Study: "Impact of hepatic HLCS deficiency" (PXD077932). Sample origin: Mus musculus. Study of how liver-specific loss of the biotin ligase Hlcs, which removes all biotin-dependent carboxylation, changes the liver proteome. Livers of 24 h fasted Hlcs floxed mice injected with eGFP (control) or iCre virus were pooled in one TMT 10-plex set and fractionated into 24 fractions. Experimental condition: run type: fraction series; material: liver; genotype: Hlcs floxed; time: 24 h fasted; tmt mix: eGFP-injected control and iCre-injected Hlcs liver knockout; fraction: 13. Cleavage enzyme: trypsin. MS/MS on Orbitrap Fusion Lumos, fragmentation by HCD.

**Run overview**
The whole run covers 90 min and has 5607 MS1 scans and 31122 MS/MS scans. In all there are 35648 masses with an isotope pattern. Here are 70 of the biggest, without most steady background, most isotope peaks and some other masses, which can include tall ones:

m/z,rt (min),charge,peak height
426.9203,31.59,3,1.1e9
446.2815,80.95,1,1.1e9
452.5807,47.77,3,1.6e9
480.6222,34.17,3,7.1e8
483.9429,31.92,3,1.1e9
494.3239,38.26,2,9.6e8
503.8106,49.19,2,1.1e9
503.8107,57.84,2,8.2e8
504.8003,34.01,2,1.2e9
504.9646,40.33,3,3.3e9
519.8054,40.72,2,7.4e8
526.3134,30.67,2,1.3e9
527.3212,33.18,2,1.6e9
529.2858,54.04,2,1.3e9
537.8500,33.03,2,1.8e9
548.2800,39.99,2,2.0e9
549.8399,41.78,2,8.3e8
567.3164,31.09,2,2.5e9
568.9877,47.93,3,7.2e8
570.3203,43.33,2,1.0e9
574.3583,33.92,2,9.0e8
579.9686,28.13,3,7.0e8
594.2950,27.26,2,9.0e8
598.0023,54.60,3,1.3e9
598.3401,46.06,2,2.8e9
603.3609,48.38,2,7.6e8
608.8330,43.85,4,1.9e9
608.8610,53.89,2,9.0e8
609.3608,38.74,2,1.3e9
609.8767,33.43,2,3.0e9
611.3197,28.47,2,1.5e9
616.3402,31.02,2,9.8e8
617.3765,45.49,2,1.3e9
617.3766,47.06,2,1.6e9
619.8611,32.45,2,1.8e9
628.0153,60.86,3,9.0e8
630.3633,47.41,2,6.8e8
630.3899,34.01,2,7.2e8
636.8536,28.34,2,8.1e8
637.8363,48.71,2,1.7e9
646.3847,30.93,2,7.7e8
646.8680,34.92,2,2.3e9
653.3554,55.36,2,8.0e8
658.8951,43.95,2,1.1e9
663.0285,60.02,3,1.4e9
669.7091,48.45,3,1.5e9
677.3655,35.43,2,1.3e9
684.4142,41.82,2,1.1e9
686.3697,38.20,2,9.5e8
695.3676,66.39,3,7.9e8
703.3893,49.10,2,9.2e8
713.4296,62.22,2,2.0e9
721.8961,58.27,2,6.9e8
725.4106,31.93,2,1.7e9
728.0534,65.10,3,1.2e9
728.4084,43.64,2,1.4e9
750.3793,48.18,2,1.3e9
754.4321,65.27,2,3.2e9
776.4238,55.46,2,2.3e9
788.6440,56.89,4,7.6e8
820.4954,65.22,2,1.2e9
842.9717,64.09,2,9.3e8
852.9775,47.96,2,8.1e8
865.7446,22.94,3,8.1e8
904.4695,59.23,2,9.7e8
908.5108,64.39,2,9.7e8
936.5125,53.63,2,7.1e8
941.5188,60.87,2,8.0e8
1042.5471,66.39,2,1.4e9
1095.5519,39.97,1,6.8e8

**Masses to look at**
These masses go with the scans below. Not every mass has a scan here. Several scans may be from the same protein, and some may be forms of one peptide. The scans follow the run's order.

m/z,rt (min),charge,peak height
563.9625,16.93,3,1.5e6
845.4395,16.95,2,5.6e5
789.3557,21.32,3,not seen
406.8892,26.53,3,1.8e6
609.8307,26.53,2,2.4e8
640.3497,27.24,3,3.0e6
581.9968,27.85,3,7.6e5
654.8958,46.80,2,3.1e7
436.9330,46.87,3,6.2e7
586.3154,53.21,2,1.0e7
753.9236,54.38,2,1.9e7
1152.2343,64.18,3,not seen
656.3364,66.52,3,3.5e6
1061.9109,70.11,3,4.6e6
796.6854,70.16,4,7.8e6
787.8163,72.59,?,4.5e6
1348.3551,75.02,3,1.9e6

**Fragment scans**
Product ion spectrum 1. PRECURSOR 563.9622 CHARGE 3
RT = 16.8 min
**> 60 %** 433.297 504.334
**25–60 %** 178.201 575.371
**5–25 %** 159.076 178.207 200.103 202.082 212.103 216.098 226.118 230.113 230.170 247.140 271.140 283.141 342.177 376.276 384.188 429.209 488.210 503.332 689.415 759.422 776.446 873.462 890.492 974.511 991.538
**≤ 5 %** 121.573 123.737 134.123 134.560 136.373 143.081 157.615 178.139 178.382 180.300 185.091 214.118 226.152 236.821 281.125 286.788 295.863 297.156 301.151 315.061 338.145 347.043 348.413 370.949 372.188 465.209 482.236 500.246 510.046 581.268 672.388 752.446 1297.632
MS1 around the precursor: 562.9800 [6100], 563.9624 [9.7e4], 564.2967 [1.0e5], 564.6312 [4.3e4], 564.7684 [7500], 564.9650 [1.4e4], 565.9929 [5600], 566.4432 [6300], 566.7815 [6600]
Peptide candidates: {"SAAQAAAQTNSNAAGK(tmt)": "95%"}
Matched peaks:
- int AA, 143.081
- b2, 159.076
- int AQ, 200.103
- int NS, 202.082
- b3-H2O, 212.103
- int AAA, 214.118
- int TN, 216.098
- b3, 230.113
- cleaved tag, 230.170
- int AAQ, 271.140
- int AQT-H2O, 283.141
- int AQT, 301.151
- int AAQA, 342.177
- int AAQT, 372.188
- y1, 376.276
- b5, 429.209
- y2, 433.297
- b6-H2O, 482.236
- b6, 500.246
- y3, 504.334
- y4, 575.371
- y5-NH3, 672.388
- y5, 689.415
- y6-NH3, 759.422
- y6, 776.446
- y7-NH3, 873.462
- y7, 890.492
- y8-NH3, 974.511
- y8, 991.538

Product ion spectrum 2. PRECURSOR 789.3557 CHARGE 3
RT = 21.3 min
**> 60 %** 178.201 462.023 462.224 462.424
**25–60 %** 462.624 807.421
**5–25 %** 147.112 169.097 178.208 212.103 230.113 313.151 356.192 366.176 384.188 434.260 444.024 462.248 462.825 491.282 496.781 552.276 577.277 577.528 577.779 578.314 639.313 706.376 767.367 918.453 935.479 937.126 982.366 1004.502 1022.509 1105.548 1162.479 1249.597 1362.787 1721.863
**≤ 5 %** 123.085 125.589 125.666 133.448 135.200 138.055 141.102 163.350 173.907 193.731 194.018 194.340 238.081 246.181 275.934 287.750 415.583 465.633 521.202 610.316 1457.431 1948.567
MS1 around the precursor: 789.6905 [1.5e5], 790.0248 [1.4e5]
Peptide candidates: unassigned

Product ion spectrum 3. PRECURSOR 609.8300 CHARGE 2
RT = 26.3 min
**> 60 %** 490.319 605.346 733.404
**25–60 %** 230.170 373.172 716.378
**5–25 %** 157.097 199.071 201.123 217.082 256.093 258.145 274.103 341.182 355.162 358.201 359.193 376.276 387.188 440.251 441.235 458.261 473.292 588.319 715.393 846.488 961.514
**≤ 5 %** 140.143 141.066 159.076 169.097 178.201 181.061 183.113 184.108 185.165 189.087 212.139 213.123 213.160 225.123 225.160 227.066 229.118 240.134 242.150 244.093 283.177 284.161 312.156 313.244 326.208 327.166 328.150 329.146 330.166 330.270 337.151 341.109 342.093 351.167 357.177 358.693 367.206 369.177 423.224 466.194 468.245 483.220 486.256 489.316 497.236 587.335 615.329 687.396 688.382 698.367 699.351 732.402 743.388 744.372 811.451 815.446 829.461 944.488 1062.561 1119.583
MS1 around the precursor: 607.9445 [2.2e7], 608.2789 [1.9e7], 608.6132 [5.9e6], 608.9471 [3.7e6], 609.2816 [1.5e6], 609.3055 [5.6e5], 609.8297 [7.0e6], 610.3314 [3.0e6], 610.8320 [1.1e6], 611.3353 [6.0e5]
Peptide candidates: {"VGTDIQDNK(tmt)": "99%"}
Matched peaks:
- int GT-H2O, 141.066
- b2, 157.097
- int GT, 159.076
- int TD-CO, 189.087
- int TD-H2O, 199.071
- int DI-CO, 201.123
- int TD, 217.082
- int DI, 229.118
- cleaved tag, 230.170
- b3-H2O, 240.134
- int IQ, 242.150
- int QD, 244.093
- int GTD-H2O, 256.093
- b3, 258.145
- int GTD, 274.103
- int TDI-H2O, 312.156
- int TDI, 330.166
- b4-H2O, 355.162
- int DIQ, 357.177
- y4-H2O^2+, 358.201
- y4-NH3^2+, 358.693
- y4^2+, 367.206
- b4, 373.172
- y1, 376.276
- int GTDI, 387.188
- a5, 458.261
- b5-H2O, 468.245
- y2-NH3, 473.292
- b5, 486.256
- y2, 490.319
- y3-H2O, 587.335
- y3-NH3, 588.319
- y3, 605.346
- y4-H2O, 715.393
- y4-NH3, 716.378
- y4, 733.404
- y5-NH3, 829.461
- y5, 846.488
- y6-NH3, 944.488
- y6, 961.514
- y7, 1062.561
- y8, 1119.583

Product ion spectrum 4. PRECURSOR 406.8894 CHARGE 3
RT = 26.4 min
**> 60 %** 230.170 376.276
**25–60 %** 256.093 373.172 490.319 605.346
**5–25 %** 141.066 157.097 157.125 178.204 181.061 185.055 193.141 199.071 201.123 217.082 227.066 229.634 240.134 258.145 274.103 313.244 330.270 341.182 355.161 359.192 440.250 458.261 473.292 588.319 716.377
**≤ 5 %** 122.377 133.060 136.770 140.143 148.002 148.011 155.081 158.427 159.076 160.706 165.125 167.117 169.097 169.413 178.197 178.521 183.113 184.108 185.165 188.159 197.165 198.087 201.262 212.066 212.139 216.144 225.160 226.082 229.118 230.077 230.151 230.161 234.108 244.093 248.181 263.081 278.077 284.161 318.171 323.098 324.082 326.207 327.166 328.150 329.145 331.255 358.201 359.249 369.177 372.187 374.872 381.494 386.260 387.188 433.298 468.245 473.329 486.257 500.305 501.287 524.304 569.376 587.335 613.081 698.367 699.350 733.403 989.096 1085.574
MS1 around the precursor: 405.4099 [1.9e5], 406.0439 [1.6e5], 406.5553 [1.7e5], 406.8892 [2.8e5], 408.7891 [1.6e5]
Same neutral mass as scan 3, at another charge and at about the same time. The peaks in common include that scan's b2, b3, b4, b5, y1, y2, y3 and y4.
Peptide candidates: {"VGTDIQDNK(tmt)": "99%"}
Matched peaks:
- b2, 157.097
- a3, 230.151
- cleaved tag, 230.170
- b3-H2O, 240.134
- int GTD-H2O, 256.093
- b3, 258.145
- int GTD, 274.103
- b4-H2O, 355.161
- y4-H2O^2+, 358.201
- y1-NH3, 359.249
- b4, 373.172
- y1, 376.276
- int GTDI, 387.188
- a5, 458.261
- b5-H2O, 468.245
- y2-NH3, 473.292
- b5, 486.257
- y2, 490.319
- y3-H2O, 587.335
- y3-NH3, 588.319
- y3, 605.346
- y4-NH3, 716.377
- y4, 733.403

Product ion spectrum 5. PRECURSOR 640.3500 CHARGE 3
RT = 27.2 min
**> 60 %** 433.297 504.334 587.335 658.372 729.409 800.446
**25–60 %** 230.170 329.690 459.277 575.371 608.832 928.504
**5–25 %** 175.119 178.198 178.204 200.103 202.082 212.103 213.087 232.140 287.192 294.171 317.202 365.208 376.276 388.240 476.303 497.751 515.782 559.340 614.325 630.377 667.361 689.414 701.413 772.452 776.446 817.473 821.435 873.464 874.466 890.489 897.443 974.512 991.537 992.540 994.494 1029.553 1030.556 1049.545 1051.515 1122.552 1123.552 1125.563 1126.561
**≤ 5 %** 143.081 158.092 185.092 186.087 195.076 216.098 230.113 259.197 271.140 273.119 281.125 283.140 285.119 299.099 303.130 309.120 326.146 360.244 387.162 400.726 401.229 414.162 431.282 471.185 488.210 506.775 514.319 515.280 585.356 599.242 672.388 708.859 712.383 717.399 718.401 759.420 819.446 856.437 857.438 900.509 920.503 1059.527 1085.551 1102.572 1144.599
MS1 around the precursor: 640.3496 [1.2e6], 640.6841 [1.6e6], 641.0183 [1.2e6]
Relative to scan 1, the neutral mass is about 229.16 Da heavier. Recurring here: that scan's y1, y2, y3, y4, y5, y6, y7 and y8. Shifted by that mass: that scan's b2 to 388.240, b3 to 459.277, b5 to 658.372, b6 to 729.409.
Peptide candidates: {"(tmt)-SAAQAAAQTNSNAAGK(tmt)": "99%"}
Matched peaks:
- int AA, 143.081
- int NA-CO, 158.092
- int NA, 186.087
- int AQ, 200.103
- int NS, 202.082
- int QT-H2O, 212.103
- int TN, 216.098
- int QT, 230.113
- cleaved tag, 230.170
- int AAQ, 271.140
- int SNA, 273.119
- int TNS-H2O, 285.119
- int TNS, 303.130
- b1, 317.202
- a2, 360.244
- y1, 376.276
- int NSNA, 387.162
- b2, 388.240
- a3, 431.282
- y2, 433.297
- b3, 459.277
- y3, 504.334
- a4, 559.340
- y4, 575.371
- b4, 587.335
- a5, 630.377
- b5, 658.372
- y5-NH3, 672.388
- y5, 689.414
- a6, 701.413
- b6-NH3, 712.383
- b6, 729.409
- y6-NH3, 759.420
- a7, 772.452
- y6, 776.446
- b7, 800.446
- y7-NH3, 873.464
- y7-NH3 iso1, 874.466
- y7, 890.489
- a8, 900.509
- b8, 928.504
- y8-NH3, 974.512
- y8, 991.537
- y8 iso1, 992.540
- b9, 1029.553
- b9 iso1, 1030.556
- y9-NH3, 1102.572
- b10-NH3, 1126.561

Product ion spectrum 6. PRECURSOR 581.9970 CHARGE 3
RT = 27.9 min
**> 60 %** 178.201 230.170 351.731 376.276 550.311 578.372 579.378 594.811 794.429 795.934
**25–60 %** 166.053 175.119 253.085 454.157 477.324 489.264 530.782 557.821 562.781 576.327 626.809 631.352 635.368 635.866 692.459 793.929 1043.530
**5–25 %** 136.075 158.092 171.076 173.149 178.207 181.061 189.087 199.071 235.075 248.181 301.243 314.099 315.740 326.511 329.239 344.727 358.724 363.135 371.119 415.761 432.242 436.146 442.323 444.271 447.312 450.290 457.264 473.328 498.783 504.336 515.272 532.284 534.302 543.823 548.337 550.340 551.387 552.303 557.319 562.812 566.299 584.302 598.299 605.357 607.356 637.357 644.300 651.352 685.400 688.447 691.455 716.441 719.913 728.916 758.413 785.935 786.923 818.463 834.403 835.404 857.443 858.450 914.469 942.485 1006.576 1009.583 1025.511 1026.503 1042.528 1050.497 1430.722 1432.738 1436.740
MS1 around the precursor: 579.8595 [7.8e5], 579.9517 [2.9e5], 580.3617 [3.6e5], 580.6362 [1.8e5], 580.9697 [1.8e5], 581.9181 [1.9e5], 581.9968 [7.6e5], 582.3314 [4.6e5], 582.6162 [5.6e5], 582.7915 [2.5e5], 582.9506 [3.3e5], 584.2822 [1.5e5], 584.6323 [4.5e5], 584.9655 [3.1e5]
Peptide candidates: {"(tmt)-K(tmt)DQGPEVGVSNR": "99%"}
Matched peaks:
- y1-NH3, 158.092
- y1, 175.119
- cleaved tag, 230.170
- b2^2+, 351.731
- b3^2+, 415.761
- b4^2+, 444.271
- y5, 532.284
- b6^2+, 557.319
- y6, 631.352
- b8^2+, 635.368
- y8, 857.443
- y9, 914.469
- y10, 1042.528
- y10 iso1, 1043.530

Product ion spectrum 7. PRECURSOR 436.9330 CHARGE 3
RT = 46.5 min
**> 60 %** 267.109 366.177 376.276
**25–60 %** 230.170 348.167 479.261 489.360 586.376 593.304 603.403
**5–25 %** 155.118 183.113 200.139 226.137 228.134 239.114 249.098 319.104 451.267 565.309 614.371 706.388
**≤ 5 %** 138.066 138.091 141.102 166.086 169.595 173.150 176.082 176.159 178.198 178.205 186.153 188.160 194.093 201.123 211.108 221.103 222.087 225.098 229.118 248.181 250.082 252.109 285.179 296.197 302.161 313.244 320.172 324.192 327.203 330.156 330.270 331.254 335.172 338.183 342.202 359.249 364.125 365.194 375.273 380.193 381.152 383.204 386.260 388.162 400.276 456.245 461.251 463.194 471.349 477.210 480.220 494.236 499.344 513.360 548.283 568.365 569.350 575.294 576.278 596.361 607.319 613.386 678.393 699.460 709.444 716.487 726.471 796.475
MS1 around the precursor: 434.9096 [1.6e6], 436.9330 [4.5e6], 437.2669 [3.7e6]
Peptide candidates: {"HEVININLK(tmt)": "99%"}
Matched peaks:
- int IN-CO, 200.139
- int EV-CO, 201.123
- int EV-H2O, 211.108
- int IN, 228.134
- int EV, 229.118
- cleaved tag, 230.170
- a2, 239.114
- b2-H2O, 249.098
- b2, 267.109
- int EVI-H2O, 324.192
- int VIN, 327.203
- a3, 338.183
- int EVI, 342.202
- b3-H2O, 348.167
- y1-NH3, 359.249
- b3, 366.177
- y1, 376.276
- a4, 451.267
- int EVIN, 456.245
- b4-H2O, 461.251
- y2-H2O, 471.349
- b4, 479.261
- y2, 489.360
- a5, 565.309
- b5-H2O, 575.294
- b5-NH3, 576.278
- b5, 593.304
- y3, 603.403
- a6, 678.393
- y4-NH3, 699.460
- b6, 706.388
- y4, 716.487

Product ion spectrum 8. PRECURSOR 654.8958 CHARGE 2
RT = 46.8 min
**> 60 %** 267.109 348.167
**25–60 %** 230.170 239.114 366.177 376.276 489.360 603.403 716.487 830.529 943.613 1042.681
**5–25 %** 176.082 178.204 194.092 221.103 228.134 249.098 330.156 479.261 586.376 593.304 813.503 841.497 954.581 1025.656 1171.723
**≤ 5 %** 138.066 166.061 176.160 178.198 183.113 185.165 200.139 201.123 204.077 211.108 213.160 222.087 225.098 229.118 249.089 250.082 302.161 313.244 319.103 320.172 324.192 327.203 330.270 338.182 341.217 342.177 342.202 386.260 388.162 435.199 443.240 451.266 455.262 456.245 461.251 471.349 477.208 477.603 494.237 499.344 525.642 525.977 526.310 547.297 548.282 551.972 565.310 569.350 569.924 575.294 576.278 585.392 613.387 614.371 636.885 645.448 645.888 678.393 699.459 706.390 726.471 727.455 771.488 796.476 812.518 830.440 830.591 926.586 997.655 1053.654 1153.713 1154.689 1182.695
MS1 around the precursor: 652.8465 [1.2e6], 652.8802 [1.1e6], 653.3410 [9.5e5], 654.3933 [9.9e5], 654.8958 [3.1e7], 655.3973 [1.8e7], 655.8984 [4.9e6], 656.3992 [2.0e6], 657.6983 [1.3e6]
The same neutral mass as scan 7, at another charge and at about the same time. Shared peaks include that scan's b3, b4, b5, b6, y1, y2, y3 and y4.
Peptide candidates: {"HEVININLK(tmt)": "99%"}
Matched peaks:
- int VI-CO, 185.165
- int IN-CO, 200.139
- int EV-CO, 201.123
- int EV-H2O, 211.108
- int VI, 213.160
- int IN, 228.134
- int EV, 229.118
- cleaved tag, 230.170
- a2, 239.114
- b2-H2O, 249.098
- b2, 267.109
- int EVI-H2O, 324.192
- int VIN, 327.203
- a3, 338.182
- int INI, 341.217
- int NIN, 342.177
- int EVI, 342.202
- b3-H2O, 348.167
- b3, 366.177
- y1, 376.276
- a4, 451.266
- int ININ, 455.262
- int EVIN, 456.245
- b4-H2O, 461.251
- y2-H2O, 471.349
- b4, 479.261
- y2, 489.360
- a5, 565.310
- b5-H2O, 575.294
- b5-NH3, 576.278
- y3-H2O, 585.392
- b5, 593.304
- y3, 603.403
- p-H2O^2+, 645.888
- a6, 678.393
- y4-NH3, 699.459
- b6, 706.390
- y4, 716.487
- y5-NH3, 813.503
- y5, 830.529
- y6-NH3, 926.586
- y6, 943.613
- y7-NH3, 1025.656
- y7, 1042.681
- y8-H2O, 1153.713
- y8-NH3, 1154.689
- y8, 1171.723

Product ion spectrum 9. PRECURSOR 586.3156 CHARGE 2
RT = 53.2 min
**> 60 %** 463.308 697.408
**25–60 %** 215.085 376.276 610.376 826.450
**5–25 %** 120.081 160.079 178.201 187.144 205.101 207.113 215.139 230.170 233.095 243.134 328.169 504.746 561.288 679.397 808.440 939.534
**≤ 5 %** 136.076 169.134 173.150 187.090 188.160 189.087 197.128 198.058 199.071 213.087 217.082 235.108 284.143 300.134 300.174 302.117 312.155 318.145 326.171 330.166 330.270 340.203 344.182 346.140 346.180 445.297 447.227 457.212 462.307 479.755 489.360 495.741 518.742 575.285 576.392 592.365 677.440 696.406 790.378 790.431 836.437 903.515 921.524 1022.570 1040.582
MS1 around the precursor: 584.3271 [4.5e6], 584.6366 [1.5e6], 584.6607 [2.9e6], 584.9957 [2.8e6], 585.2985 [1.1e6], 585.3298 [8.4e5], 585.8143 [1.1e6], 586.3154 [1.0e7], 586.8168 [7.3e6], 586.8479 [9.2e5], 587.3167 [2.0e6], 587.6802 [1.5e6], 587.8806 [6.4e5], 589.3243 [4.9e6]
Peptide candidates: {"MTLESFSK(tmt)": "99%"}
Matched peaks:
- immonium F, 120.081
- int TL-CO, 187.144
- int ES-CO, 189.087
- int TL-H2O, 197.128
- int ES-H2O, 199.071
- a2, 205.101
- int SF-CO, 207.113
- b2-H2O, 215.085
- int TL, 215.139
- int ES, 217.082
- cleaved tag, 230.170
- b2, 233.095
- int SF, 235.108
- int LE, 243.134
- int LES-H2O, 312.155
- int TLE-H2O, 326.171
- b3-H2O, 328.169
- int LES, 330.166
- y4-H2O^2+, 340.203
- int TLE, 344.182
- b3, 346.180
- y1, 376.276
- y2-H2O, 445.297
- b4-H2O, 457.212
- y2, 463.308
- y3-H2O, 592.365
- y3, 610.376
- y4-H2O, 679.397
- y4, 697.408
- y5-H2O, 808.440
- y5, 826.450
- y6-H2O, 921.524
- y6, 939.534
- y7-H2O, 1022.570
- y7, 1040.582

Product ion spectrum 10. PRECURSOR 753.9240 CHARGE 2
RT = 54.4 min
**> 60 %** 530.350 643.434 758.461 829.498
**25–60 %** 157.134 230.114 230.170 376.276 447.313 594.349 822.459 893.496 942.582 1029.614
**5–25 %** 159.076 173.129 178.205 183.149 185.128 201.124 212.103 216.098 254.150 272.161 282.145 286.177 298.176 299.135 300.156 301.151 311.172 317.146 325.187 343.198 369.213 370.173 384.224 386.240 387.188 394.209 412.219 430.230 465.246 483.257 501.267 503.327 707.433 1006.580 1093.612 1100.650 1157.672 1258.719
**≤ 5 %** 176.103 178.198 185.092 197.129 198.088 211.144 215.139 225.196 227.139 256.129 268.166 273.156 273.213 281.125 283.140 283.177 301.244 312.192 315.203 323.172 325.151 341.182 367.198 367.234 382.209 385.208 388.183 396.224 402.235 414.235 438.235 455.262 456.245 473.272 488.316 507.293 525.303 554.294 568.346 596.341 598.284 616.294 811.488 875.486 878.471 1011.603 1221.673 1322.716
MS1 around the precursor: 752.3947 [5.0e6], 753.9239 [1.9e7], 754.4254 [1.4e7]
Peptide candidates: {"AITGASLADIM(ox)AK(tmt)": "99%"}
Matched peaks:
- a2, 157.134
- b2, 185.128
- int GAS-H2O, 198.088
- int TGA-H2O, 212.103
- int GAS, 216.098
- int TGA, 230.114
- cleaved tag, 230.170
- int ITG-H2O, 254.150
- b3-H2O, 268.166
- int ITG, 272.161
- b3, 286.177
- int LAD, 300.156
- a4, 315.203
- int TGAS, 317.146
- b4-H2O, 325.187
- b4, 343.198
- y1, 376.276
- a5, 386.240
- int SLAD, 387.188
- b5-H2O, 396.224
- b5, 414.235
- y2, 447.313
- a6, 473.272
- b6-H2O, 483.257
- b6, 501.267
- y3-CH4SO, 530.350
- y3, 594.349
- b7-H2O, 596.341
- y4-CH4SO, 643.434
- y4, 707.433
- y5-CH4SO, 758.461
- y5, 822.459
- y6-CH4SO, 829.498
- y6-H2O, 875.486
- y6, 893.496
- y7-CH4SO, 942.582
- y7, 1006.580
- y8-CH4SO, 1029.614
- y8, 1093.612
- y9-CH4SO, 1100.650
- y10-CH4SO, 1157.672
- y10, 1221.673
- y11-CH4SO, 1258.719
- y11, 1322.716

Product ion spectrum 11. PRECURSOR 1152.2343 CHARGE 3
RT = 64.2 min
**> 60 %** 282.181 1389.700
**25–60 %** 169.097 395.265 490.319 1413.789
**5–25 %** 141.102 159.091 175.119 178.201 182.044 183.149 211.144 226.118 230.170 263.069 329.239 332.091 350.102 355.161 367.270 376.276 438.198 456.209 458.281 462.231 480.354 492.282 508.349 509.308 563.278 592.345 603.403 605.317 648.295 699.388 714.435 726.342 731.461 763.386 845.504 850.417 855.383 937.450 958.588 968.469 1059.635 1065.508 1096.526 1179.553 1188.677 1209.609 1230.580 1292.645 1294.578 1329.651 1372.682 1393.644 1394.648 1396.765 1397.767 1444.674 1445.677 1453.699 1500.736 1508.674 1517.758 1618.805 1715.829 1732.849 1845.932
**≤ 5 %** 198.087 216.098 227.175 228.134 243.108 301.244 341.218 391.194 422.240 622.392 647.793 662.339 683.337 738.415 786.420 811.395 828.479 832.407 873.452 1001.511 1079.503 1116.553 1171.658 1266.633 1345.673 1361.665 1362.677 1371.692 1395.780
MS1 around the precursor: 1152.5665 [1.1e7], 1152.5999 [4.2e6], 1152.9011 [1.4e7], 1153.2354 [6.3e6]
Peptide candidates: {"(tmt)-VEM(ox)GTSSQNDVDM(ox)SWIPQETLNQINK(tmt)": "99%"}
Matched peaks:
- immonium W, 159.091
- cleaved tag, 230.170
- a1, 301.244
- b1, 329.239
- int DM(ox)S-H2O, 332.091
- int DM(ox)S, 350.102
- int PQE, 355.161
- y1, 376.276
- int PQET, 456.209
- b2, 458.281
- y2, 490.319
- y3, 603.403
- b3, 605.317
- b4, 662.339
- int PQETLN, 683.337
- b5-CH4SO, 699.388
- y4-NH3, 714.435
- y4, 731.461
- b5, 763.386
- b6-CH4SO, 786.420
- y5-NH3, 828.479
- b6-H2O, 832.407
- y5, 845.504
- b6, 850.417
- b7-CH4SO, 873.452
- b7, 937.450
- y6, 958.588
- b8-CH4SO, 1001.511
- y7, 1059.635
- b8, 1065.508
- y8-NH3, 1171.658
- b9, 1179.553
- y8, 1188.677
- b10-CH4SO, 1230.580
- b10, 1294.578
- b11-CH4SO, 1329.651
- b11, 1393.644
- b11 iso1, 1394.648
- y10-H2O, 1395.780
- y10-NH3, 1396.765
- y10-NH3 iso1, 1397.767
- y10, 1413.789
- b12-CH4SO, 1444.674
- b12-CH4SO iso1, 1445.677
- b12, 1508.674

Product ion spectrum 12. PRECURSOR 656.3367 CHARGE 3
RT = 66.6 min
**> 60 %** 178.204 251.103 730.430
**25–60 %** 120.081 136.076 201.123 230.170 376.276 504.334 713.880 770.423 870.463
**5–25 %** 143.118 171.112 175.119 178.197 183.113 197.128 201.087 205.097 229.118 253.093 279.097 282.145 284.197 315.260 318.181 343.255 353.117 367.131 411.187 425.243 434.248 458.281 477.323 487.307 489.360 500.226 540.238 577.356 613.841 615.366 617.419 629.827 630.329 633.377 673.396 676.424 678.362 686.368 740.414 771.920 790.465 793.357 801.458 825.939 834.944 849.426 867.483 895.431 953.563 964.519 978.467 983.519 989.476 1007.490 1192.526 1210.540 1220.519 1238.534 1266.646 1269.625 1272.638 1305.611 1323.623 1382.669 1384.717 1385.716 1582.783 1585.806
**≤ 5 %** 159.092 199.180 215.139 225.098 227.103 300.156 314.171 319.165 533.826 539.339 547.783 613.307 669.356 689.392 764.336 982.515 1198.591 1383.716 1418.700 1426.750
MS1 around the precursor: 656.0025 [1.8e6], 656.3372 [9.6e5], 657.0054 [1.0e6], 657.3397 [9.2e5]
Peptide candidates: no reliable match

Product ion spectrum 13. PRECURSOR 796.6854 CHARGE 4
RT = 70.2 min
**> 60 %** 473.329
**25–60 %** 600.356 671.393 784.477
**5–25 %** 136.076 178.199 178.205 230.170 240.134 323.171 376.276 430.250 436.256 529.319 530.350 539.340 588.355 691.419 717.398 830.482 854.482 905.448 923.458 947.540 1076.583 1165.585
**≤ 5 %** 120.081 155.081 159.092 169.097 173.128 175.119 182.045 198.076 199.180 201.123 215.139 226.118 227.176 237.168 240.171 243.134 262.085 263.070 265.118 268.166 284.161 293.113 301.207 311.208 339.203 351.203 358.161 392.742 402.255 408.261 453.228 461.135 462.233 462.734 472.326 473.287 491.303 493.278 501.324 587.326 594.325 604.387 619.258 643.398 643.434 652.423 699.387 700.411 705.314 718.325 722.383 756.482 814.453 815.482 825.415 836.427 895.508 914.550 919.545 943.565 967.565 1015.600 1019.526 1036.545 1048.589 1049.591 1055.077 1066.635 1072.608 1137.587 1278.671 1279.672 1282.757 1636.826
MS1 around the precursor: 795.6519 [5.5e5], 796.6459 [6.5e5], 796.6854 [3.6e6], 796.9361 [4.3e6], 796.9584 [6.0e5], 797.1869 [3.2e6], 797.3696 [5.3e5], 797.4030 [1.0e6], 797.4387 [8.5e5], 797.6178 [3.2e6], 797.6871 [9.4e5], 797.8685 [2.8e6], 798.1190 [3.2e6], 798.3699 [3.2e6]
Peptide candidates: {"(tmt)-AEVAAIYEPPQIGTQNSLELLEDPK(tmt)": "99%"}
Matched peaks:
- immonium Y, 136.076
- int SL-CO, 173.128
- int LL-CO, 199.180
- int SL, 201.123
- int LE-CO, 215.139
- int PQ, 226.118
- int LL, 227.176
- cleaved tag, 230.170
- y2^2+, 237.168
- int LE, 243.134
- int YE-CO, 265.118
- int YE, 293.113
- b1, 301.207
- int PPQ, 323.171
- int PQI, 339.203
- int LED, 358.161
- y1, 376.276
- a2, 402.255
- b2, 430.250
- int PPQI, 436.256
- y2, 473.329
- int PPQIG, 493.278
- a3, 501.324
- b3, 529.319
- y3, 588.355
- int PPQIGT, 594.325
- b4, 600.356
- a5, 643.398
- b5, 671.393
- y4-H2O, 699.387
- y4, 717.398
- a6, 756.482
- b6, 784.477
- y5, 830.482
- a7, 919.545
- y6, 943.565
- b7, 947.540
- a8, 1048.589
- a8 iso1, 1049.591
- y7, 1072.608
- b8, 1076.583

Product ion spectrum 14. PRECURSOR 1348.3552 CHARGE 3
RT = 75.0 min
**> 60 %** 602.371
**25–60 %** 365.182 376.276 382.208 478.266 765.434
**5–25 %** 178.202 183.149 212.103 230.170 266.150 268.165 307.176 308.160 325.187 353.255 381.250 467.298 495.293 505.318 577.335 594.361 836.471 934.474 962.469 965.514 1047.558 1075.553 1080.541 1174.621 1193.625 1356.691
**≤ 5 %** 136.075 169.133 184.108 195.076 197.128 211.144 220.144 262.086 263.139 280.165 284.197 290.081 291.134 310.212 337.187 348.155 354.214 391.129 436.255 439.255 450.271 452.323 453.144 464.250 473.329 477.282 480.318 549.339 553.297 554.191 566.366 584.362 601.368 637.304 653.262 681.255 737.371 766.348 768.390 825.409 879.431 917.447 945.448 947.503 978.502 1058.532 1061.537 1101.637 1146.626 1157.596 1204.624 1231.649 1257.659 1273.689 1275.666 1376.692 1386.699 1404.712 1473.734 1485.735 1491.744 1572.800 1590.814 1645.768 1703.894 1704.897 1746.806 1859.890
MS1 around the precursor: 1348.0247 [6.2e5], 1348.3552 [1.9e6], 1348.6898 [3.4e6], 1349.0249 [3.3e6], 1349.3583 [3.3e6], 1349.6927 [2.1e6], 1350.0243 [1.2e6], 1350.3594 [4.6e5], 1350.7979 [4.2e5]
Peptide candidates: {"NPLGLVPVLENSQGHLVTESVITC(cam)EYLDEAYPEK(tmt)": "99%"}
Matched peaks:
- immonium Y, 136.075
- int VP-CO, 169.133
- int PL-CO, 183.149
- a2, 184.108
- b2-NH3, 195.076
- int VP, 197.128
- int PL, 211.144
- b2, 212.103
- cleaved tag, 230.170
- int TC(cam), 262.086
- int PLG, 268.165
- int LGL, 284.197
- int C(cam)E, 290.081
- b3-H2O, 307.176
- b3-NH3, 308.160
- int LVP, 310.212
- b3, 325.187
- a4, 354.214
- b4-NH3, 365.182
- y1, 376.276
- int PLGL, 381.250
- b4, 382.208
- int TC(cam)E, 391.129
- int PVLE, 439.255
- int C(cam)EY, 453.144
- a5, 467.298
- b5-H2O, 477.282
- b5-NH3, 478.266
- int PLGLV, 480.318
- b5, 495.293
- y2, 505.318
- int PVLEN, 553.297
- int TC(cam)EY, 554.191
- a6, 566.366
- b6-NH3, 577.335
- y3-H2O, 584.362
- b6, 594.361
- y3, 602.371
- y4, 765.434
- y5, 836.471
- y6-H2O, 947.503
- y6, 965.514
- y7, 1080.541
- y8, 1193.625
- y9, 1356.691
- y10, 1485.735
- y11, 1645.768
- y12, 1746.806
- y13, 1859.890

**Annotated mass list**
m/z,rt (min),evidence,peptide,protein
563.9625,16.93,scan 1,SAAQAAAQTNSNAAGK(tmt),Serbp1
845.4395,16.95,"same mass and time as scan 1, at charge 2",SAAQAAAQTNSNAAGK(tmt),Serbp1
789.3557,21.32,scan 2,unknown,-
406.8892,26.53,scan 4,VGTDIQDNK(tmt),Fdps
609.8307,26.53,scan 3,VGTDIQDNK(tmt),Fdps
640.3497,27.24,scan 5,(tmt)-SAAQAAAQTNSNAAGK(tmt),Serbp1
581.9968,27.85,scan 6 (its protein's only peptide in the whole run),(tmt)-K(tmt)DQGPEVGVSNR,Slc26a1 (rests on one peptide)
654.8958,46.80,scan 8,HEVININLK(tmt),Gsto1 (or a close relative)
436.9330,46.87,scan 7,HEVININLK(tmt),Gsto1 (or a close relative)
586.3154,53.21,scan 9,MTLESFSK(tmt),Gsto1
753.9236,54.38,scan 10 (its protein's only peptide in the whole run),AITGASLADIM(ox)AK(tmt),Rpl24 (rests on one peptide)
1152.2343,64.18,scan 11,(tmt)-VEM(ox)GTSSQNDVDM(ox)SWIPQETLNQINK(tmt),Ssr1
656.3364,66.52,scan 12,unknown,-
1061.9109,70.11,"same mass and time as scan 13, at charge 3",(tmt)-AEVAAIYEPPQIGTQNSLELLEDPK(tmt),Nploc4
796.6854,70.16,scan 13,(tmt)-AEVAAIYEPPQIGTQNSLELLEDPK(tmt),Nploc4
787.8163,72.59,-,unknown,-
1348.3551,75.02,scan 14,NPLGLVPVLENSQGHLVTESVITC(cam)EYLDEAYPEK(tmt),Gsto1

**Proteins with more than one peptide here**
- Scans 7, 8, 9 and 14: 3 peptides of Glutathione S-transferase omega-1 (Gsto1, O09131). These scans cover residues 49-57, 67-100 and 115-122 of its 240 residues. 1 of the peptides could also come from a close relative.